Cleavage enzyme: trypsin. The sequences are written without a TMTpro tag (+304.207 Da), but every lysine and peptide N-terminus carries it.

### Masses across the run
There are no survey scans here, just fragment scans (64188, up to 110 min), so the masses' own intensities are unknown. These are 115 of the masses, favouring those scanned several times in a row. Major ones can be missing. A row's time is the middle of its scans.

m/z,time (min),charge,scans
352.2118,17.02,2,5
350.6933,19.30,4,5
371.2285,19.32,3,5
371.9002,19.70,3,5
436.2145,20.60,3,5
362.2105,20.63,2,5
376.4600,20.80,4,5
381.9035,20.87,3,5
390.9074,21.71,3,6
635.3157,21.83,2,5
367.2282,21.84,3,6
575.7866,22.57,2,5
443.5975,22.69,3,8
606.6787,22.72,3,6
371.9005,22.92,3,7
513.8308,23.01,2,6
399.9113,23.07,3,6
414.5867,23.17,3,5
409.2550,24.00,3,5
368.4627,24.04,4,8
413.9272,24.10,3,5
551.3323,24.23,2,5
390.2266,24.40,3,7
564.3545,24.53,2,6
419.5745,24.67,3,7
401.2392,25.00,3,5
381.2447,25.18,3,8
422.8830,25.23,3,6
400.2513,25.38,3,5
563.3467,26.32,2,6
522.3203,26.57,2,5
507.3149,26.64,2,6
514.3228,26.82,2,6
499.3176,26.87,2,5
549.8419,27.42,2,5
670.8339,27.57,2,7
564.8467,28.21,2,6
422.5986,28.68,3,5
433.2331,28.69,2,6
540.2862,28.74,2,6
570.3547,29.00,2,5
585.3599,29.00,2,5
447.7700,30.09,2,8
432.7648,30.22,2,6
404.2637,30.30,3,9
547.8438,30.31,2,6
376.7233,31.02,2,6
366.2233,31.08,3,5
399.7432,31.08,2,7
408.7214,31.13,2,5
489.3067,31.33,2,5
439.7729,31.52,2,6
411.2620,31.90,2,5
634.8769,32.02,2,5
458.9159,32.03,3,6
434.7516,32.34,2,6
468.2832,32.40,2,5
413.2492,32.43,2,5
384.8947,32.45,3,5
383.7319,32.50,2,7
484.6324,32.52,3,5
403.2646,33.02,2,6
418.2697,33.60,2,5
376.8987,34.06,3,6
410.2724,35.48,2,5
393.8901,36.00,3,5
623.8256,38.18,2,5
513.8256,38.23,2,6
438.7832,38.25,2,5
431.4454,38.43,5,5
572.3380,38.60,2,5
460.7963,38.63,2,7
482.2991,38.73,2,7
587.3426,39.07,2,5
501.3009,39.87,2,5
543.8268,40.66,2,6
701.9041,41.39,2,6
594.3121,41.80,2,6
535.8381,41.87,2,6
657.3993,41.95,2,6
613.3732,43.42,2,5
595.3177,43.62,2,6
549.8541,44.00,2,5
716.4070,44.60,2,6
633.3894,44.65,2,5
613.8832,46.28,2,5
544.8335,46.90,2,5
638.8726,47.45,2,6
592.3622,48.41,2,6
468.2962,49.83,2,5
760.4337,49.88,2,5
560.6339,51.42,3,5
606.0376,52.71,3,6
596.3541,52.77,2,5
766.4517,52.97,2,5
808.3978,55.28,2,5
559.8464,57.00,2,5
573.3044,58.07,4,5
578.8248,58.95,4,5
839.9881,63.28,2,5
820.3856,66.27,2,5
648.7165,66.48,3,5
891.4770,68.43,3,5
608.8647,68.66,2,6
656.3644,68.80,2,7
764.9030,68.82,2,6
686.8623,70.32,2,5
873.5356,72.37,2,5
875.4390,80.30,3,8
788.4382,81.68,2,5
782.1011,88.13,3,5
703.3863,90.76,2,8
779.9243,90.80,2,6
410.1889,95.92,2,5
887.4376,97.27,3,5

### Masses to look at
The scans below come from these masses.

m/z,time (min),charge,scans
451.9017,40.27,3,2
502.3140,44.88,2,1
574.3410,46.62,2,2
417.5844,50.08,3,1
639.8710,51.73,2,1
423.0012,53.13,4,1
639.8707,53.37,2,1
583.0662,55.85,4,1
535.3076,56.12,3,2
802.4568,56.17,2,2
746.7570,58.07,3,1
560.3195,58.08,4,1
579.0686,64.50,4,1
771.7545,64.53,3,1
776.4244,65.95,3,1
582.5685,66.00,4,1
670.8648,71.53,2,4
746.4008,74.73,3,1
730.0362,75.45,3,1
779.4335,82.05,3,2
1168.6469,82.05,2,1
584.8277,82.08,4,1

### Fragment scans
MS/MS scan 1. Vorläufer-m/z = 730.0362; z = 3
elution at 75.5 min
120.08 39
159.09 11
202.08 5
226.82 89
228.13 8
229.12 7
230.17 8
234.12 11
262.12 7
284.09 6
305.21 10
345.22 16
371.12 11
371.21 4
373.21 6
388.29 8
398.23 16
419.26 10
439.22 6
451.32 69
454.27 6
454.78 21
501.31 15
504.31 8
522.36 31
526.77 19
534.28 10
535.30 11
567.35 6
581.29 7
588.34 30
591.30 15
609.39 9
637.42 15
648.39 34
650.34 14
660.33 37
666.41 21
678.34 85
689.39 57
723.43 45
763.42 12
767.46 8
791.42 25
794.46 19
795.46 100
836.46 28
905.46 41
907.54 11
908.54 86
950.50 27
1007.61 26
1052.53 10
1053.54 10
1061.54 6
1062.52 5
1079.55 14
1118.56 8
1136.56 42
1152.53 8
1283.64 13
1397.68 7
Call: NDGSINFGENFTSGVGLR 0.99
Marked peaks: {"imm F": 120.08, "int IN": 228.13, "int NF-CO": 234.12, "int NF": 262.12, "tag ion": 305.21, "y3": 345.22, "b1": 419.26, "y5": 501.31, "b2": 534.28, "y6": 588.34, "b3": 591.30, "a4": 650.34, "b4-H2O": 660.33, "b4": 678.34, "y7": 689.39, "a5": 763.42, "b5": 791.42, "y8": 836.46, "b6": 905.46, "y9": 950.50, "b7": 1052.53, "b7 isotope": 1053.54, "y10-H2O": 1061.54, "y10-NH3": 1062.52, "y10": 1079.55, "y11-H2O": 1118.56, "y12": 1283.64, "y13": 1397.68}

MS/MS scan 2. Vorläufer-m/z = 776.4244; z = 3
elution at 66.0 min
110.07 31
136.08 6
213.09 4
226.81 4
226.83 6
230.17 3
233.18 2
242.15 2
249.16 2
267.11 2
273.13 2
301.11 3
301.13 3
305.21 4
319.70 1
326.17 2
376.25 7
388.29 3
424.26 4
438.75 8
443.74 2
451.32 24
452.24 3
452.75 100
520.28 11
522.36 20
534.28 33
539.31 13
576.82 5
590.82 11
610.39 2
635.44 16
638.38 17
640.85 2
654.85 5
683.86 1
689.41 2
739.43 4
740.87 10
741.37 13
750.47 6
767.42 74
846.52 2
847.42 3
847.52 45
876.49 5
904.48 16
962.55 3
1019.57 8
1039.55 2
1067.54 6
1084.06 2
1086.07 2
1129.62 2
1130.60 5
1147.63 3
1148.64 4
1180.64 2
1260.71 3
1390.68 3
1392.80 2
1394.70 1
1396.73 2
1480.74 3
Call: AYVEHYIQGDPDLAK 0.99
Marked peaks: {"imm H": 110.07, "imm Y": 136.08, "int DP": 213.09, "int IQ": 242.15, "int EH": 267.11, "int HY-CO": 273.13, "int HY": 301.13, "tag ion": 305.21, "int PDL": 326.17, "b1": 376.25, "y5(2+)": 424.26, "b5-H2O(2+)": 443.74, "y1": 451.32, "b5(2+)": 452.75, "y2": 522.36, "b6(2+)": 534.28, "b2": 539.31, "b7(2+)": 590.82, "a3": 610.39, "y3": 635.44, "b3": 638.38, "b8(2+)": 654.85, "a4": 739.43, "b10(2+)": 740.87, "b10(2+) isotope": 741.37, "y4": 750.47, "b4": 767.42, "y5": 847.52, "a5": 876.49, "b5": 904.48, "y6": 962.55, "y7": 1019.57, "a6": 1039.55, "b6": 1067.54, "y8-H2O": 1129.62, "y8-NH3": 1130.60, "y8": 1147.63, "y8 isotope": 1148.64, "b7": 1180.64, "y9": 1260.71, "b10": 1480.74}

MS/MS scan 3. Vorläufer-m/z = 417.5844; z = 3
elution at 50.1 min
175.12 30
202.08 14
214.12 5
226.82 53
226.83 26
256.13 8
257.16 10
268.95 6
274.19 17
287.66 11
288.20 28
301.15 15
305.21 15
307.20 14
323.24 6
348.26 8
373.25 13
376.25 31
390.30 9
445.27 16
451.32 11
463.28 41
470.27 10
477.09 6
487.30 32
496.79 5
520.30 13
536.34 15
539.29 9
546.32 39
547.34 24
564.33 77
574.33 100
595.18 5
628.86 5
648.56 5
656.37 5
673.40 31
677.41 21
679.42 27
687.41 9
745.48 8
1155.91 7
Call: ASTISNVVR 0.99
Marked peaks: {"y1": 175.12, "int SN": 202.08, "int NV": 214.12, "y2-NH3": 257.16, "y2": 274.19, "int SNV": 301.15, "tag ion": 305.21, "a1": 348.26, "y3": 373.25, "b1": 376.25, "b2-H2O": 445.27, "b2": 463.28, "y4-NH3": 470.27, "y4": 487.30, "a3": 536.34, "b3-H2O": 546.32, "b3": 564.33, "y5": 574.33, "b4": 677.41, "y6": 687.41}

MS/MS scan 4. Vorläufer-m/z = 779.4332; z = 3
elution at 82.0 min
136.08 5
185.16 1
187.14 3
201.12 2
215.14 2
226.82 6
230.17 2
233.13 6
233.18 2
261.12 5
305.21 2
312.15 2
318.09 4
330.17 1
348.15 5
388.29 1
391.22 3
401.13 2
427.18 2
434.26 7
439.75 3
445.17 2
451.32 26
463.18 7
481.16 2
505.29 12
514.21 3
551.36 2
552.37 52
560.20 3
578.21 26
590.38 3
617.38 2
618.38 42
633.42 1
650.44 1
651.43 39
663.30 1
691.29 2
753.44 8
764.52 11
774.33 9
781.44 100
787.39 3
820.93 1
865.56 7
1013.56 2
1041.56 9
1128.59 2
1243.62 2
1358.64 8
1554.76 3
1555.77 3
Call: EALYPYSDDLTIVTK 0.99
Marked peaks: {"imm Y": 136.08, "int LT-CO": 187.14, "int VT": 201.12, "int LT": 215.14, "int YP-CO": 233.13, "int YP": 261.12, "tag ion": 305.21, "int DLT-H2O": 312.15, "int SDD": 318.09, "int DLT": 330.17, "int PYS": 348.15, "b1": 434.26, "y1": 451.32, "int PYSD": 463.18, "int YSDD": 481.16, "b2": 505.29, "y2": 552.37, "int PYSDD": 578.21, "a3": 590.38, "b3": 618.38, "y3-H2O": 633.42, "y3": 651.43, "int PYSDDL": 691.29, "a4": 753.44, "y4": 764.52, "b4": 781.44, "y5": 865.56, "a6": 1013.56, "b6": 1041.56, "b7": 1128.59, "b8": 1243.62, "b9": 1358.64, "b11-H2O": 1554.76, "b11-H2O isotope": 1555.77}

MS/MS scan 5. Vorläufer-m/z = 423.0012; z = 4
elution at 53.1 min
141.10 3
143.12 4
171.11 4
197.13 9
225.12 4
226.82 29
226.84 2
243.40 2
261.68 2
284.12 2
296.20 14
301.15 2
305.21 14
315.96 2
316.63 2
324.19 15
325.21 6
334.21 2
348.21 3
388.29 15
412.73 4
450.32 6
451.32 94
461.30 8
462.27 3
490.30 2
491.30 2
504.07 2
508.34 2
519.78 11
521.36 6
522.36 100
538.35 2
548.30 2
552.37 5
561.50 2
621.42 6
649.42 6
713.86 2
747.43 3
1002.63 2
Call: GVPHEVDLSK 0.99
Marked peaks: {"tag ion": 305.21, "b4(2+)": 348.21, "b5(2+)": 412.73, "y1": 451.32, "b2": 461.30, "b6(2+)": 462.27, "b7(2+)": 519.78, "y2": 538.35}

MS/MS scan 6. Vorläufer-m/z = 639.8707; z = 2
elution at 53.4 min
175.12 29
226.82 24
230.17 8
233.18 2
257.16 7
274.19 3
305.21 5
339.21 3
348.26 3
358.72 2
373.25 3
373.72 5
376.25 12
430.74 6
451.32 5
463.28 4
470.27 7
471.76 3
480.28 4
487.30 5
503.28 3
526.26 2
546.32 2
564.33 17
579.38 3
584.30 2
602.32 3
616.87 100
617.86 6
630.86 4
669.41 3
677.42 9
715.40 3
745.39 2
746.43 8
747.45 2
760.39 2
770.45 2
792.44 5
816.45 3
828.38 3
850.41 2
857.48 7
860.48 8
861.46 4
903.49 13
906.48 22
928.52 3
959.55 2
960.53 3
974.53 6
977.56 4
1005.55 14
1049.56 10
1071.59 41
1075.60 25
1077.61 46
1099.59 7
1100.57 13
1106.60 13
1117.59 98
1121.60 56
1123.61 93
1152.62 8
Against scan 3, this peptide measures about 28.00 Da heavier. Recurring here: scan 3's b1, b2, b3, b4, y1, y2, y3 and y4. Shifted by that mass: scan 3's y5 to 602.32, y6 to 715.40.
Call: ASTIS(+27.99)NVVR 0.90
Marked peaks: {"y1": 175.12, "y2-NH3": 257.16, "y2": 274.19, "tag ion": 305.21, "a1": 348.26, "y3": 373.25, "b1": 376.25, "b2": 463.28, "y4-NH3": 470.27, "y4": 487.30, "b3-H2O": 546.32, "b3": 564.33, "y5": 602.32, "precursor-H2O(2+)": 630.86, "b4": 677.42, "y6": 715.40, "b5": 792.44, "y7": 816.45, "y8": 903.49, "b6": 906.48, "a7": 977.56, "b7": 1005.55}

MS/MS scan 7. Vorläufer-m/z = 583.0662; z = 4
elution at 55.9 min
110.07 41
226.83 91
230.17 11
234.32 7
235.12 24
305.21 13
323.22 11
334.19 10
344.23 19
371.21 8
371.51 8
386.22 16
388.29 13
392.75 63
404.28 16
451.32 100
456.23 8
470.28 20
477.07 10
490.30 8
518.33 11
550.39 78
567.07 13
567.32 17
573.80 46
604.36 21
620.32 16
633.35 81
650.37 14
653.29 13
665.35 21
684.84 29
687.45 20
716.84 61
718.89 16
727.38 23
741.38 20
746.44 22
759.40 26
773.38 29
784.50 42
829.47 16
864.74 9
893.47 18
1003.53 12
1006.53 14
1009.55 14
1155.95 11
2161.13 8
Call: VNDIM(+15.99)HTGDEIPHVK 0.99
Marked peaks: {"imm H": 110.07, "int PH": 235.12, "tag ion": 305.21, "int PHV": 334.19, "y3(2+)": 344.23, "y4(2+)": 392.75, "b1": 404.28, "y1": 451.32, "b2": 518.33, "y2": 550.39, "precursor-CH4SO(4+)": 567.07, "precursor-CH4SO(4+) isotope": 567.32, "b3": 633.35, "y9(2+)": 650.37, "y3": 687.45, "b10(2+)": 716.84, "y10(2+)": 718.89, "b4": 746.44, "b11(2+)": 773.38, "y4": 784.50, "b5-CH4SO": 829.47, "b5": 893.47}

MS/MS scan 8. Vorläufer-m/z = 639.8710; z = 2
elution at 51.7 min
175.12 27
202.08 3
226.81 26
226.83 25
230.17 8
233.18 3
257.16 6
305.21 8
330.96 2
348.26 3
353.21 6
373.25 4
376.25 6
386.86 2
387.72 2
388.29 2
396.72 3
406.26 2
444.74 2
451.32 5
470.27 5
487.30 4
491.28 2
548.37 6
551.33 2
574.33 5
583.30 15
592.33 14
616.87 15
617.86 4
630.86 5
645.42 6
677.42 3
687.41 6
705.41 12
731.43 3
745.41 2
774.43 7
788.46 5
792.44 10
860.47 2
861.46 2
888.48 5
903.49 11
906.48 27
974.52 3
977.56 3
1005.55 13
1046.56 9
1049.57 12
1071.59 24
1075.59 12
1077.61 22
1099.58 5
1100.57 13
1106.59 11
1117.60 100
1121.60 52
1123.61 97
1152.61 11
The same precursor as scan 6, but 2 min earlier. A modification may sit on another residue here, which would move the fragments between the two sites. Shared peaks include scan 6's b1, b5, b6, b7, y1, y3, y4 and y8.
Call: AS(+27.99)TISNVVR 0.90
Marked peaks: {"y1": 175.12, "y2-NH3": 257.16, "tag ion": 305.21, "a1": 348.26, "y3": 373.25, "b1": 376.25, "y4-NH3": 470.27, "y4": 487.30, "b2": 491.28, "y5": 574.33, "b3": 592.33, "precursor-H2O(2+)": 630.86, "a4": 677.42, "y6": 687.41, "b4": 705.41, "b5-H2O": 774.43, "y7": 788.46, "b5": 792.44, "b6-H2O": 888.48, "y8": 903.49, "b6": 906.48, "a7": 977.56, "b7": 1005.55}

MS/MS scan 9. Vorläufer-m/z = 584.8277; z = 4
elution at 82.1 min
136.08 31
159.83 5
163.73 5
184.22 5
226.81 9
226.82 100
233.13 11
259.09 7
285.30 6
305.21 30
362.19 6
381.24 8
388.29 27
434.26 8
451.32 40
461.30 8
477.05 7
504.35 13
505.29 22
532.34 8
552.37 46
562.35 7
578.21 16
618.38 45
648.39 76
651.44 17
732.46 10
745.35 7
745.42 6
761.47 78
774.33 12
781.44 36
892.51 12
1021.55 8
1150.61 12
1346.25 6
Same neutral mass as scan 4, in a different charge state and at about the same time. Recurring here: that scan's b1, b2, b3, b4, y1, y2 and y3.
Call: EALYPYSDDLTIVTK 0.99
Marked peaks: {"imm Y": 136.08, "tag ion": 305.21, "b1": 434.26, "y1": 451.32, "b2": 505.29, "y2": 552.37, "int PYSDD": 578.21, "b3": 618.38, "y3": 651.44, "b4": 781.44}

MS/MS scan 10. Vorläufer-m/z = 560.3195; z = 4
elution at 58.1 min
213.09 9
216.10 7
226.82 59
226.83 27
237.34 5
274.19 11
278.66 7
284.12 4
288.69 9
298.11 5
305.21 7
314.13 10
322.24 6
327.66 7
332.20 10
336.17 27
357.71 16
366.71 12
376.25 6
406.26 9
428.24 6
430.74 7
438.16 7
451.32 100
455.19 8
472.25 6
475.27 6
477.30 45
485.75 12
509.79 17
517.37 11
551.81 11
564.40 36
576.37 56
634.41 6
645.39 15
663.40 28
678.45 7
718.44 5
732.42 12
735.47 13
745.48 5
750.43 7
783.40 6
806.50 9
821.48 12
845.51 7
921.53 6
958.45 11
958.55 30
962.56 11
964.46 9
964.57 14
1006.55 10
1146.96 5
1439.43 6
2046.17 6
Call: TAVSSQAGLTPDAGNIK 0.99
Marked peaks: {"int PD": 213.09, "int SQ": 216.10, "int PDA": 284.12, "tag ion": 305.21, "int TPD": 314.13, "b1": 406.26, "y1": 451.32, "int PDAGN": 455.19, "b2": 477.30, "y7(2+)": 509.79, "y8-NH3(2+)": 551.81, "y2": 564.40, "b3": 576.37, "b4-H2O": 645.39, "b4": 663.40, "y3": 678.45, "y4-NH3": 718.44, "b5-H2O": 732.42, "y4": 735.47, "b5": 750.43, "y5": 806.50, "y6": 921.53, "b8": 1006.55}

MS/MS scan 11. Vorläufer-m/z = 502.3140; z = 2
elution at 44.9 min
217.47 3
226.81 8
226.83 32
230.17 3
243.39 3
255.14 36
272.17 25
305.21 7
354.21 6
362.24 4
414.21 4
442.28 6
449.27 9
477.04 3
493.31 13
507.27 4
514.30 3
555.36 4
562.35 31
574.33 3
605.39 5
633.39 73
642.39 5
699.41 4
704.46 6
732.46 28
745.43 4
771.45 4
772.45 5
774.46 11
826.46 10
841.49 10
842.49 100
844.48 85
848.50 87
Call: GSLAVPR 0.99
Marked peaks: {"y2-NH3": 255.14, "y2": 272.17, "tag ion": 305.21, "y3-NH3": 354.21, "b1": 362.24, "y4": 442.28, "b2": 449.27, "precursor-H2O(2+)": 493.31, "y5": 555.36, "b3": 562.35, "a4": 605.39, "b4": 633.39, "y6": 642.39, "a5": 704.46, "b5": 732.46}

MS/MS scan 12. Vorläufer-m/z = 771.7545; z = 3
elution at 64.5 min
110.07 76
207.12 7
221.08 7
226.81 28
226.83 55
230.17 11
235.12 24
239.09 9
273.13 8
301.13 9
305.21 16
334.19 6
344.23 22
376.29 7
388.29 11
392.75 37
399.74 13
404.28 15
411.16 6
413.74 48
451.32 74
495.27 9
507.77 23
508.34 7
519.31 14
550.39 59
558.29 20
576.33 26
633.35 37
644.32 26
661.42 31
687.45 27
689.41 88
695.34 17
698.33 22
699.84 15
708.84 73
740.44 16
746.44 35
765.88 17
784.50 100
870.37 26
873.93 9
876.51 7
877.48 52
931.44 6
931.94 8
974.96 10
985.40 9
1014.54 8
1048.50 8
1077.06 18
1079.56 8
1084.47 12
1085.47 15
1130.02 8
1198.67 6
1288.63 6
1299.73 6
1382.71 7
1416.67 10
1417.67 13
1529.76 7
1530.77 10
Compared with scan 7, this peptide measures about 15.99 Da lighter. The peaks in common include scan 7's b3, b4, y1, y2, y3, y3(2+), y4 and y4(2+). Shifted by that mass, divided by the ion's charge: that scan's b5 to 877.48, b10(2+) to 708.84.
Call: VNDIMHTGDEIPHVK 0.98
Marked peaks: {"imm H": 110.07, "int PH-CO": 207.12, "int PH": 235.12, "tag ion": 305.21, "int PHV": 334.19, "y3(2+)": 344.23, "a1": 376.29, "y4(2+)": 392.75, "b1": 404.28, "int HTGD": 411.16, "y1": 451.32, "b6(2+)": 507.77, "y2": 550.39, "b7(2+)": 558.29, "b3": 633.35, "b9(2+)": 644.32, "y3": 687.45, "b10-H2O(2+)": 699.84, "b10(2+)": 708.84, "b4": 746.44, "y4": 784.50, "b13-NH3(2+)": 873.93, "b5": 877.48, "b6": 1014.54, "y8": 1198.67, "y9": 1299.73, "b10": 1416.67, "b10 isotope": 1417.67, "b11": 1529.76, "b11 isotope": 1530.77}
Further peaks fit a co-eluting peptide: VDGLHYFSDNKDVDGDQTYMR, 4+, precursor 771.63. Ions: b2 519.31, b3 576.33, b4 689.41, y5 698.33, y7 870.37, y8 985.40, y9 1084.47

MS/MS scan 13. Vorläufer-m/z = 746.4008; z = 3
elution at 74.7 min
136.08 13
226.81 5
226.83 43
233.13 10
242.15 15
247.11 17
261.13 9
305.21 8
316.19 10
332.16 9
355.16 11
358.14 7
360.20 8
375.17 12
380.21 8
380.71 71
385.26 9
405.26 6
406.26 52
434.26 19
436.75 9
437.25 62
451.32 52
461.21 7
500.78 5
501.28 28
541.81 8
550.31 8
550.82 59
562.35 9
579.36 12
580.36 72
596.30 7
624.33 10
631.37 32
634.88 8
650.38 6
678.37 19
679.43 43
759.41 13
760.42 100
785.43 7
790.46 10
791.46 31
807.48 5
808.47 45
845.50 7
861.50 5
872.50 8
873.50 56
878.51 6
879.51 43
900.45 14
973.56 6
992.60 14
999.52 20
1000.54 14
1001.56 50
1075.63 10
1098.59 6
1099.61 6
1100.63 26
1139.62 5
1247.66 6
Call: EPFLYGQVVDNTGQPIR 0.99
Marked peaks: {"imm Y": 136.08, "tag ion": 305.21, "y3": 385.26, "a1": 406.26, "b1": 434.26, "a3": 650.38, "b3": 678.37, "y7": 785.43, "b4": 791.46, "y8": 900.45, "y9": 999.52, "y10": 1098.59, "b7": 1139.62}
Further peaks fit a co-eluting peptide: TPQELQVM(+15.99)IAEVEK, 3+, precursor 747.09. Ions: y1 451.32, y2 580.36, b3 631.37, y3 679.43, b4 760.42, y4 808.47, b5 873.50, y5 879.51, y6 992.60, b6 1001.56, b7 1100.63, b8 1247.66

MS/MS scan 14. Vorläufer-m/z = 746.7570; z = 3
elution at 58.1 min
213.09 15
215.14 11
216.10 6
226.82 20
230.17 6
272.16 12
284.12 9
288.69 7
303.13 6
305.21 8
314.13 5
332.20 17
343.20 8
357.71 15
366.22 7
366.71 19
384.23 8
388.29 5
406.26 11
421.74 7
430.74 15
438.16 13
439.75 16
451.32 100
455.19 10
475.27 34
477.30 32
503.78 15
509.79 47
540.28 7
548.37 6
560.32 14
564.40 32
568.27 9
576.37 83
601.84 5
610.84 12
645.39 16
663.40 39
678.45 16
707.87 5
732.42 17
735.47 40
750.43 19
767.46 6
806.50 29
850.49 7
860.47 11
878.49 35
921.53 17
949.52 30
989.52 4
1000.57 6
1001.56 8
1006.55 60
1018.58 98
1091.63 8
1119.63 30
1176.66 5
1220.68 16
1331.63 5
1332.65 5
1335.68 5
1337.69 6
Same neutral mass as scan 10, in a different charge state and at about the same time. Shared peaks include scan 10's b8, y1, y2, y3, y4, y5, y6 and y7(2+).
Call: TAVSSQAGLTPDAGNIK 0.99
Marked peaks: {"int PD": 213.09, "int LT": 215.14, "int SQ": 216.10, "int GLT": 272.16, "int PDA": 284.12, "int SSQ": 303.13, "tag ion": 305.21, "int TPD": 314.13, "int AGLT": 343.20, "b1": 406.26, "y1": 451.32, "int PDAGN": 455.19, "b2": 477.30, "y7(2+)": 509.79, "a3": 548.37, "y8(2+)": 560.32, "y2": 564.40, "int PDAGNI": 568.27, "b3": 576.37, "b4-H2O": 645.39, "b4": 663.40, "y3": 678.45, "b5-H2O": 732.42, "y4": 735.47, "b5": 750.43, "y5": 806.50, "a6": 850.49, "b6-H2O": 860.47, "b6": 878.49, "y6": 921.53, "b7": 949.52, "b8-NH3": 989.52, "y7-H2O": 1000.57, "y7-NH3": 1001.56, "b8": 1006.55, "y7": 1018.58, "a9": 1091.63, "b9": 1119.63, "b10": 1220.68}

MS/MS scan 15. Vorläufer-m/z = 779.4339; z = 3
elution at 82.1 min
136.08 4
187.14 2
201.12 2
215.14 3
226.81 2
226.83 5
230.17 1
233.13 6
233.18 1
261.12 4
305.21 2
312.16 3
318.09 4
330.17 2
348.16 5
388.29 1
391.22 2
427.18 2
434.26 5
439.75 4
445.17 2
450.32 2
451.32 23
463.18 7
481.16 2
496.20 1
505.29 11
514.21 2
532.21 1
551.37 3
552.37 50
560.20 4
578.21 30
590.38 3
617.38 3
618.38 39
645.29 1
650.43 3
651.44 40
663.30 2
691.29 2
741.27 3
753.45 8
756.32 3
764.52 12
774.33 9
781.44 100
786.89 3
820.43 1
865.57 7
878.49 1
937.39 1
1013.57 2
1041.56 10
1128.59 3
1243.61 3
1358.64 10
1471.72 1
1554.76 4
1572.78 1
Same neutral mass as scan 9, at another charge and at about the same time. The peaks in common include scan 9's b1, b2, b3, b4, y1, y2 and y3.
Call: EALYPYSDDLTIVTK 0.99
Marked peaks: {"imm Y": 136.08, "int LT-CO": 187.14, "int VT": 201.12, "int LT": 215.14, "int YP-CO": 233.13, "int YP": 261.12, "tag ion": 305.21, "int DLT-H2O": 312.16, "int SDD": 318.09, "int DLT": 330.17, "int PYS": 348.16, "b1": 434.26, "y1": 451.32, "int PYSD": 463.18, "int YSDD": 481.16, "b2": 505.29, "y2": 552.37, "int PYSDD": 578.21, "a3": 590.38, "b3": 618.38, "y3": 651.44, "int PYSDDL": 691.29, "a4": 753.45, "y4": 764.52, "b4": 781.44, "y5": 865.57, "b5": 878.49, "a6": 1013.57, "b6": 1041.56, "b7": 1128.59, "b8": 1243.61, "b9": 1358.64, "b10": 1471.72, "b11-H2O": 1554.76, "b11": 1572.78}

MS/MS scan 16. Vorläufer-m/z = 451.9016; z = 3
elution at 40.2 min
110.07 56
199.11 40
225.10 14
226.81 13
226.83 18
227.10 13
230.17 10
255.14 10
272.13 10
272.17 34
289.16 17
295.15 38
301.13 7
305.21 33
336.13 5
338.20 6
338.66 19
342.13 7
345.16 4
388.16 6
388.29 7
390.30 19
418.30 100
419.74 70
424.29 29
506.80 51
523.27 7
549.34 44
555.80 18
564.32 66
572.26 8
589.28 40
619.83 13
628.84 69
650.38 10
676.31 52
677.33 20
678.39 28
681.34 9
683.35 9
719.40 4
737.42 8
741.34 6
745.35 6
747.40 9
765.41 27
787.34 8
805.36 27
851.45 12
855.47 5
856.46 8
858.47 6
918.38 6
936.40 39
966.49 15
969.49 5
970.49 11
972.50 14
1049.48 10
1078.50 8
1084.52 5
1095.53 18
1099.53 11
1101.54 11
Call: LMESHYNR 0.99
Marked peaks: {"imm H": 110.07, "int SH": 225.10, "y2-NH3": 272.13, "y2": 289.16, "y4(2+)": 295.15, "int HY": 301.13, "tag ion": 305.21, "y5(2+)": 338.66, "int SHY": 388.16, "a1": 390.30, "b1": 418.30, "b2": 549.34, "y4-NH3": 572.26, "y4": 589.28, "a3": 650.38, "y5": 676.31, "a4": 737.42, "b4-H2O": 747.40, "b4": 765.41, "y6-H2O": 787.34, "y6": 805.36, "y7-H2O": 918.38, "y7": 936.40}

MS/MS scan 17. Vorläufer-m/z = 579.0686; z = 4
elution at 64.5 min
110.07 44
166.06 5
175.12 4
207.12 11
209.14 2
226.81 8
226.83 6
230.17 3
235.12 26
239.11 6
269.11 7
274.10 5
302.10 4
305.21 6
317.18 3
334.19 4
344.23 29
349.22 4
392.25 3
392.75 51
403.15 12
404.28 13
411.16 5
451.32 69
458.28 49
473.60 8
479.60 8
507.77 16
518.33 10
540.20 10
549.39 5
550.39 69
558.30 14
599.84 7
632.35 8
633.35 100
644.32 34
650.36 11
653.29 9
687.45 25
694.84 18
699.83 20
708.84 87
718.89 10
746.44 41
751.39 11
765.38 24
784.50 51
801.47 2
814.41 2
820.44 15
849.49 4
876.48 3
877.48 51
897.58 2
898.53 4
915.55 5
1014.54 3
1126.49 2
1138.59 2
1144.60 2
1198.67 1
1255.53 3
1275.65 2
Same neutral mass as scan 12, in a different charge state and at about the same time. The peaks in common include scan 12's b10(2+), y1, y2, y3, y3(2+), y4, y4(2+) and y8.
Call: VNDIMHTGDEIPHVK 0.99
Marked peaks: {"imm H": 110.07, "int PH-CO": 207.12, "int PH": 235.12, "int HT": 239.11, "int MH": 269.11, "int TGD": 274.10, "int GDE": 302.10, "tag ion": 305.21, "int PHV": 334.19, "y3(2+)": 344.23, "y4(2+)": 392.75, "int TGDE": 403.15, "b1": 404.28, "int HTGD": 411.16, "y1": 451.32, "y10(3+)": 479.60, "b6(2+)": 507.77, "b2": 518.33, "y2": 550.39, "b7(2+)": 558.30, "y8(2+)": 599.84, "b3": 633.35, "b9(2+)": 644.32, "y9(2+)": 650.36, "y3": 687.45, "b10-H2O(2+)": 699.83, "b10(2+)": 708.84, "y10(2+)": 718.89, "b4": 746.44, "b11(2+)": 765.38, "y4": 784.50, "a5": 849.49, "b5": 877.48, "y5": 897.58, "b6": 1014.54, "y8": 1198.67}

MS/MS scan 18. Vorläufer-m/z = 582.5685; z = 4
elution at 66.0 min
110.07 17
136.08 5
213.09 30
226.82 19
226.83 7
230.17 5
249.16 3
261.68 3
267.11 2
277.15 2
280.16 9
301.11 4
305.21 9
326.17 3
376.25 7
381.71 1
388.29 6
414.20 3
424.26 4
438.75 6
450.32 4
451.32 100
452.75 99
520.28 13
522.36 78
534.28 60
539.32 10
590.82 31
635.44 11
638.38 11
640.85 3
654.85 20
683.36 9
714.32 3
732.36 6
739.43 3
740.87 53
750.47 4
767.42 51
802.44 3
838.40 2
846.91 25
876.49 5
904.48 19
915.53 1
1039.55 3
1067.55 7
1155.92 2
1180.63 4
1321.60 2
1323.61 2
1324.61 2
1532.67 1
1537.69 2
The same neutral mass as scan 2, in a different charge state and at about the same time. Shared peaks include that scan's b7(2+), b8(2+), b10(2+), y1, y2, y3, y4 and y5(2+).
Call: AYVEHYIQGDPDLAK 0.99
Marked peaks: {"imm H": 110.07, "imm Y": 136.08, "int DP": 213.09, "int YI-CO": 249.16, "y2(2+)": 261.68, "int EH": 267.11, "int YI": 277.15, "int QGD": 301.11, "tag ion": 305.21, "int PDL": 326.17, "b1": 376.25, "int IQGD": 414.20, "y5(2+)": 424.26, "y1": 451.32, "b5(2+)": 452.75, "y2": 522.36, "b6(2+)": 534.28, "b2": 539.32, "b7(2+)": 590.82, "y3": 635.44, "b3": 638.38, "b8(2+)": 654.85, "b9(2+)": 683.36, "b10-NH3(2+)": 732.36, "a4": 739.43, "b10(2+)": 740.87, "y4": 750.47, "b4": 767.42, "b12-NH3(2+)": 838.40, "b12(2+)": 846.91, "a5": 876.49, "b5": 904.48, "a6": 1039.55, "b6": 1067.55, "b7": 1180.63}

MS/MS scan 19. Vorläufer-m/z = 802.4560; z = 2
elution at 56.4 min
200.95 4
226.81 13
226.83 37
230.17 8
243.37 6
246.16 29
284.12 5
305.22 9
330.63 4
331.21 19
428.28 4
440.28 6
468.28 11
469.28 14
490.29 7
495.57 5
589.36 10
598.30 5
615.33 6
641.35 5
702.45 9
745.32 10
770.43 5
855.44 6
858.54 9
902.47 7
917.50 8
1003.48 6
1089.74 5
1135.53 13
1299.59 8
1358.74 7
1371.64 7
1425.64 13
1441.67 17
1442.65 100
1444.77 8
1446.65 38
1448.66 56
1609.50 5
Call: GQVIGVNSAIDAR 0.90
Marked peaks: {"y2": 246.16, "tag ion": 305.22, "b2": 490.29, "b3": 589.36, "b4": 702.45, "b6": 858.54, "y9": 902.47}

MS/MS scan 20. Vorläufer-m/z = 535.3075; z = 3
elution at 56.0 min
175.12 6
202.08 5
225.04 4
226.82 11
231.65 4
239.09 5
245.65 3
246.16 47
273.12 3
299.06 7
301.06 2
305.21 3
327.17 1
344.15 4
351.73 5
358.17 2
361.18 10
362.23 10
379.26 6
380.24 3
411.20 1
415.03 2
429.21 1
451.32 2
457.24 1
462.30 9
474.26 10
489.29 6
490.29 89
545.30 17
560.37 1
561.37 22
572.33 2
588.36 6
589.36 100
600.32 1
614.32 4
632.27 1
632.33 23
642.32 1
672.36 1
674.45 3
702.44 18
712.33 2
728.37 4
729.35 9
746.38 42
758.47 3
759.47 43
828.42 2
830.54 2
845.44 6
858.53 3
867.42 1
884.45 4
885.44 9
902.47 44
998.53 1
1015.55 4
The same neutral mass as scan 19, in a different charge state and at about the same time. Recurring here: that scan's b2, b3, b4, b6, y2 and y9.
Call: GQVIGVNSAIDAR 0.99
Marked peaks: {"y1": 175.12, "int NS": 202.08, "y2": 246.16, "int NSA": 273.12, "tag ion": 305.21, "y3-NH3": 344.15, "int GVNS": 358.17, "y3": 361.18, "b1": 362.23, "y4-NH3": 457.24, "a2": 462.30, "y4": 474.26, "b2": 490.29, "y5": 545.30, "a3": 561.37, "b3-NH3": 572.33, "b3": 589.36, "y6-H2O": 614.32, "y6": 632.33, "a4": 674.45, "b4": 702.44, "y7-H2O": 728.37, "y7-NH3": 729.35, "y7": 746.38, "b5": 759.47, "y8-NH3": 828.42, "a6": 830.54, "y8": 845.44, "b6": 858.53, "y9-H2O": 884.45, "y9-NH3": 885.44, "y9": 902.47, "y10": 1015.55}

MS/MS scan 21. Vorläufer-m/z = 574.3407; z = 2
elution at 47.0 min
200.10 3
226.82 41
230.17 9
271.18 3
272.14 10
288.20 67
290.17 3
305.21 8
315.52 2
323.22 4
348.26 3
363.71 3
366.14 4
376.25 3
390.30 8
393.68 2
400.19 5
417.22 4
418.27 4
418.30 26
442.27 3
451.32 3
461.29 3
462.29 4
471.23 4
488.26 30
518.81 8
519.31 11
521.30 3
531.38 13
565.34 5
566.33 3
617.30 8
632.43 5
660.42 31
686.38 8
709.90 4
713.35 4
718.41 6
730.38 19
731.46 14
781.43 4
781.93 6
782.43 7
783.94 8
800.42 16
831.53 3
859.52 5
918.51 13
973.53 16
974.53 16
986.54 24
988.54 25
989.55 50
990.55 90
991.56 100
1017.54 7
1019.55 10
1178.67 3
Call: ILEAQNR 0.99
Marked peaks: {"y2-NH3": 272.14, "tag ion": 305.21, "a1": 390.30, "y3-NH3": 400.19, "y3": 417.22, "b1": 418.30, "y4-NH3": 471.23, "y4": 488.26, "b2": 531.38, "precursor-H2O(2+)": 565.34, "y5": 617.30, "a3": 632.43, "b3": 660.42, "y6-NH3": 713.35, "y6": 730.38, "b4": 731.46, "a5": 831.53, "b5": 859.52}

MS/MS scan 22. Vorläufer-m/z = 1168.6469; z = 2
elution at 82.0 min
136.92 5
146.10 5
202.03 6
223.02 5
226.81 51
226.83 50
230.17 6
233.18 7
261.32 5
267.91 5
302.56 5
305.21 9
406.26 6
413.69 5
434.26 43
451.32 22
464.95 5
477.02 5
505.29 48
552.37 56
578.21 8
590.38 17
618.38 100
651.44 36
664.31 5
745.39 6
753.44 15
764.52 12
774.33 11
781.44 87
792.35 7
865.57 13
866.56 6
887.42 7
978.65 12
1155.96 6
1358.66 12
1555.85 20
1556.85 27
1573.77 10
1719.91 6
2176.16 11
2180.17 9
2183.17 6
The same neutral mass as scan 15, in a different charge state and at about the same time. Shared peaks include scan 15's b2, b3, b4, y1, y2, y3, y4 and y5.
Call: EALYPYSDDLTIVTK 0.99
Marked peaks: {"tag ion": 305.21, "a1": 406.26, "b1": 434.26, "y1": 451.32, "b2": 505.29, "y2": 552.37, "int PYSDD": 578.21, "a3": 590.38, "b3": 618.38, "y3": 651.44, "a4": 753.44, "y4": 764.52, "b4": 781.44, "y5": 865.57, "y6": 978.65, "y11": 1555.85, "y11 isotope": 1556.85}

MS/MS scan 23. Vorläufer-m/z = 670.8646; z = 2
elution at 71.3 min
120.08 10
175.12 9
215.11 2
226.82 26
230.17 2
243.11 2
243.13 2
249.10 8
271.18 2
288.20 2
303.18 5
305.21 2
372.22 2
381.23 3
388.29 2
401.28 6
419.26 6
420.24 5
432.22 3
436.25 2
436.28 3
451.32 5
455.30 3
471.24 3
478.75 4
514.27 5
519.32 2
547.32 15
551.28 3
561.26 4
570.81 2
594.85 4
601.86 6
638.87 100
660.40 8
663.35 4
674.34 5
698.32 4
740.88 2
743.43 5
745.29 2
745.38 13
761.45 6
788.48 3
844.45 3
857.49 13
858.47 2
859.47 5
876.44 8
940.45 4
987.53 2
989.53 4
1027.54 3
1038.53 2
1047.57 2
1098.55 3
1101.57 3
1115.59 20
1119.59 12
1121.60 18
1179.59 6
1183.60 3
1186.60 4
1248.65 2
Call: DMM(+15.99)IEILR 0.85
Marked peaks: {"y1": 175.12, "y2-NH3": 271.18, "y2": 288.20, "tag ion": 305.21, "y3": 401.28, "b1": 420.24, "b2": 551.28, "precursor-CH4SO(2+)": 638.87, "b3": 698.32, "y7-CH4SO": 857.49, "b5-CH4SO": 876.44, "b5": 940.45, "b6-CH4SO": 989.53}
Further peaks fit a co-eluting peptide: NQLTFNQIALEEAGR, 3+, precursor 670.03. Ions: y3 303.18, y4 432.22, b2 547.32, y5 561.26, b3 660.40, y6 674.34, y7 745.38, b4 761.45, y8 858.47

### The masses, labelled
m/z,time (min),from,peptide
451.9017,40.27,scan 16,LMESHYNR
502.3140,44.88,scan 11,GSLAVPR
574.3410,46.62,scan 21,ILEAQNR
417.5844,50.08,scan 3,ASTISNVVR
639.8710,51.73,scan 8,AS(+27.99)TISNVVR
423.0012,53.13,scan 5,GVPHEVDLSK
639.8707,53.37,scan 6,ASTIS(+27.99)NVVR
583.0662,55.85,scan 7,VNDIM(+15.99)HTGDEIPHVK
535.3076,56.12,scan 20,GQVIGVNSAIDAR
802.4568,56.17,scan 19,GQVIGVNSAIDAR
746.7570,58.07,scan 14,TAVSSQAGLTPDAGNIK
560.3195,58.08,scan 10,TAVSSQAGLTPDAGNIK
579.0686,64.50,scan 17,VNDIMHTGDEIPHVK
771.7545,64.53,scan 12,VNDIMHTGDEIPHVK
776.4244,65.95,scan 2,AYVEHYIQGDPDLAK
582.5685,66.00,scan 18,AYVEHYIQGDPDLAK
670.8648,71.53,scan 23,DMM(+15.99)IEILR
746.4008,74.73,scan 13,EPFLYGQVVDNTGQPIR
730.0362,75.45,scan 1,NDGSINFGENFTSGVGLR
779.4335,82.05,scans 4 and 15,EALYPYSDDLTIVTK
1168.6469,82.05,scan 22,EALYPYSDDLTIVTK
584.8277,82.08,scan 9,EALYPYSDDLTIVTK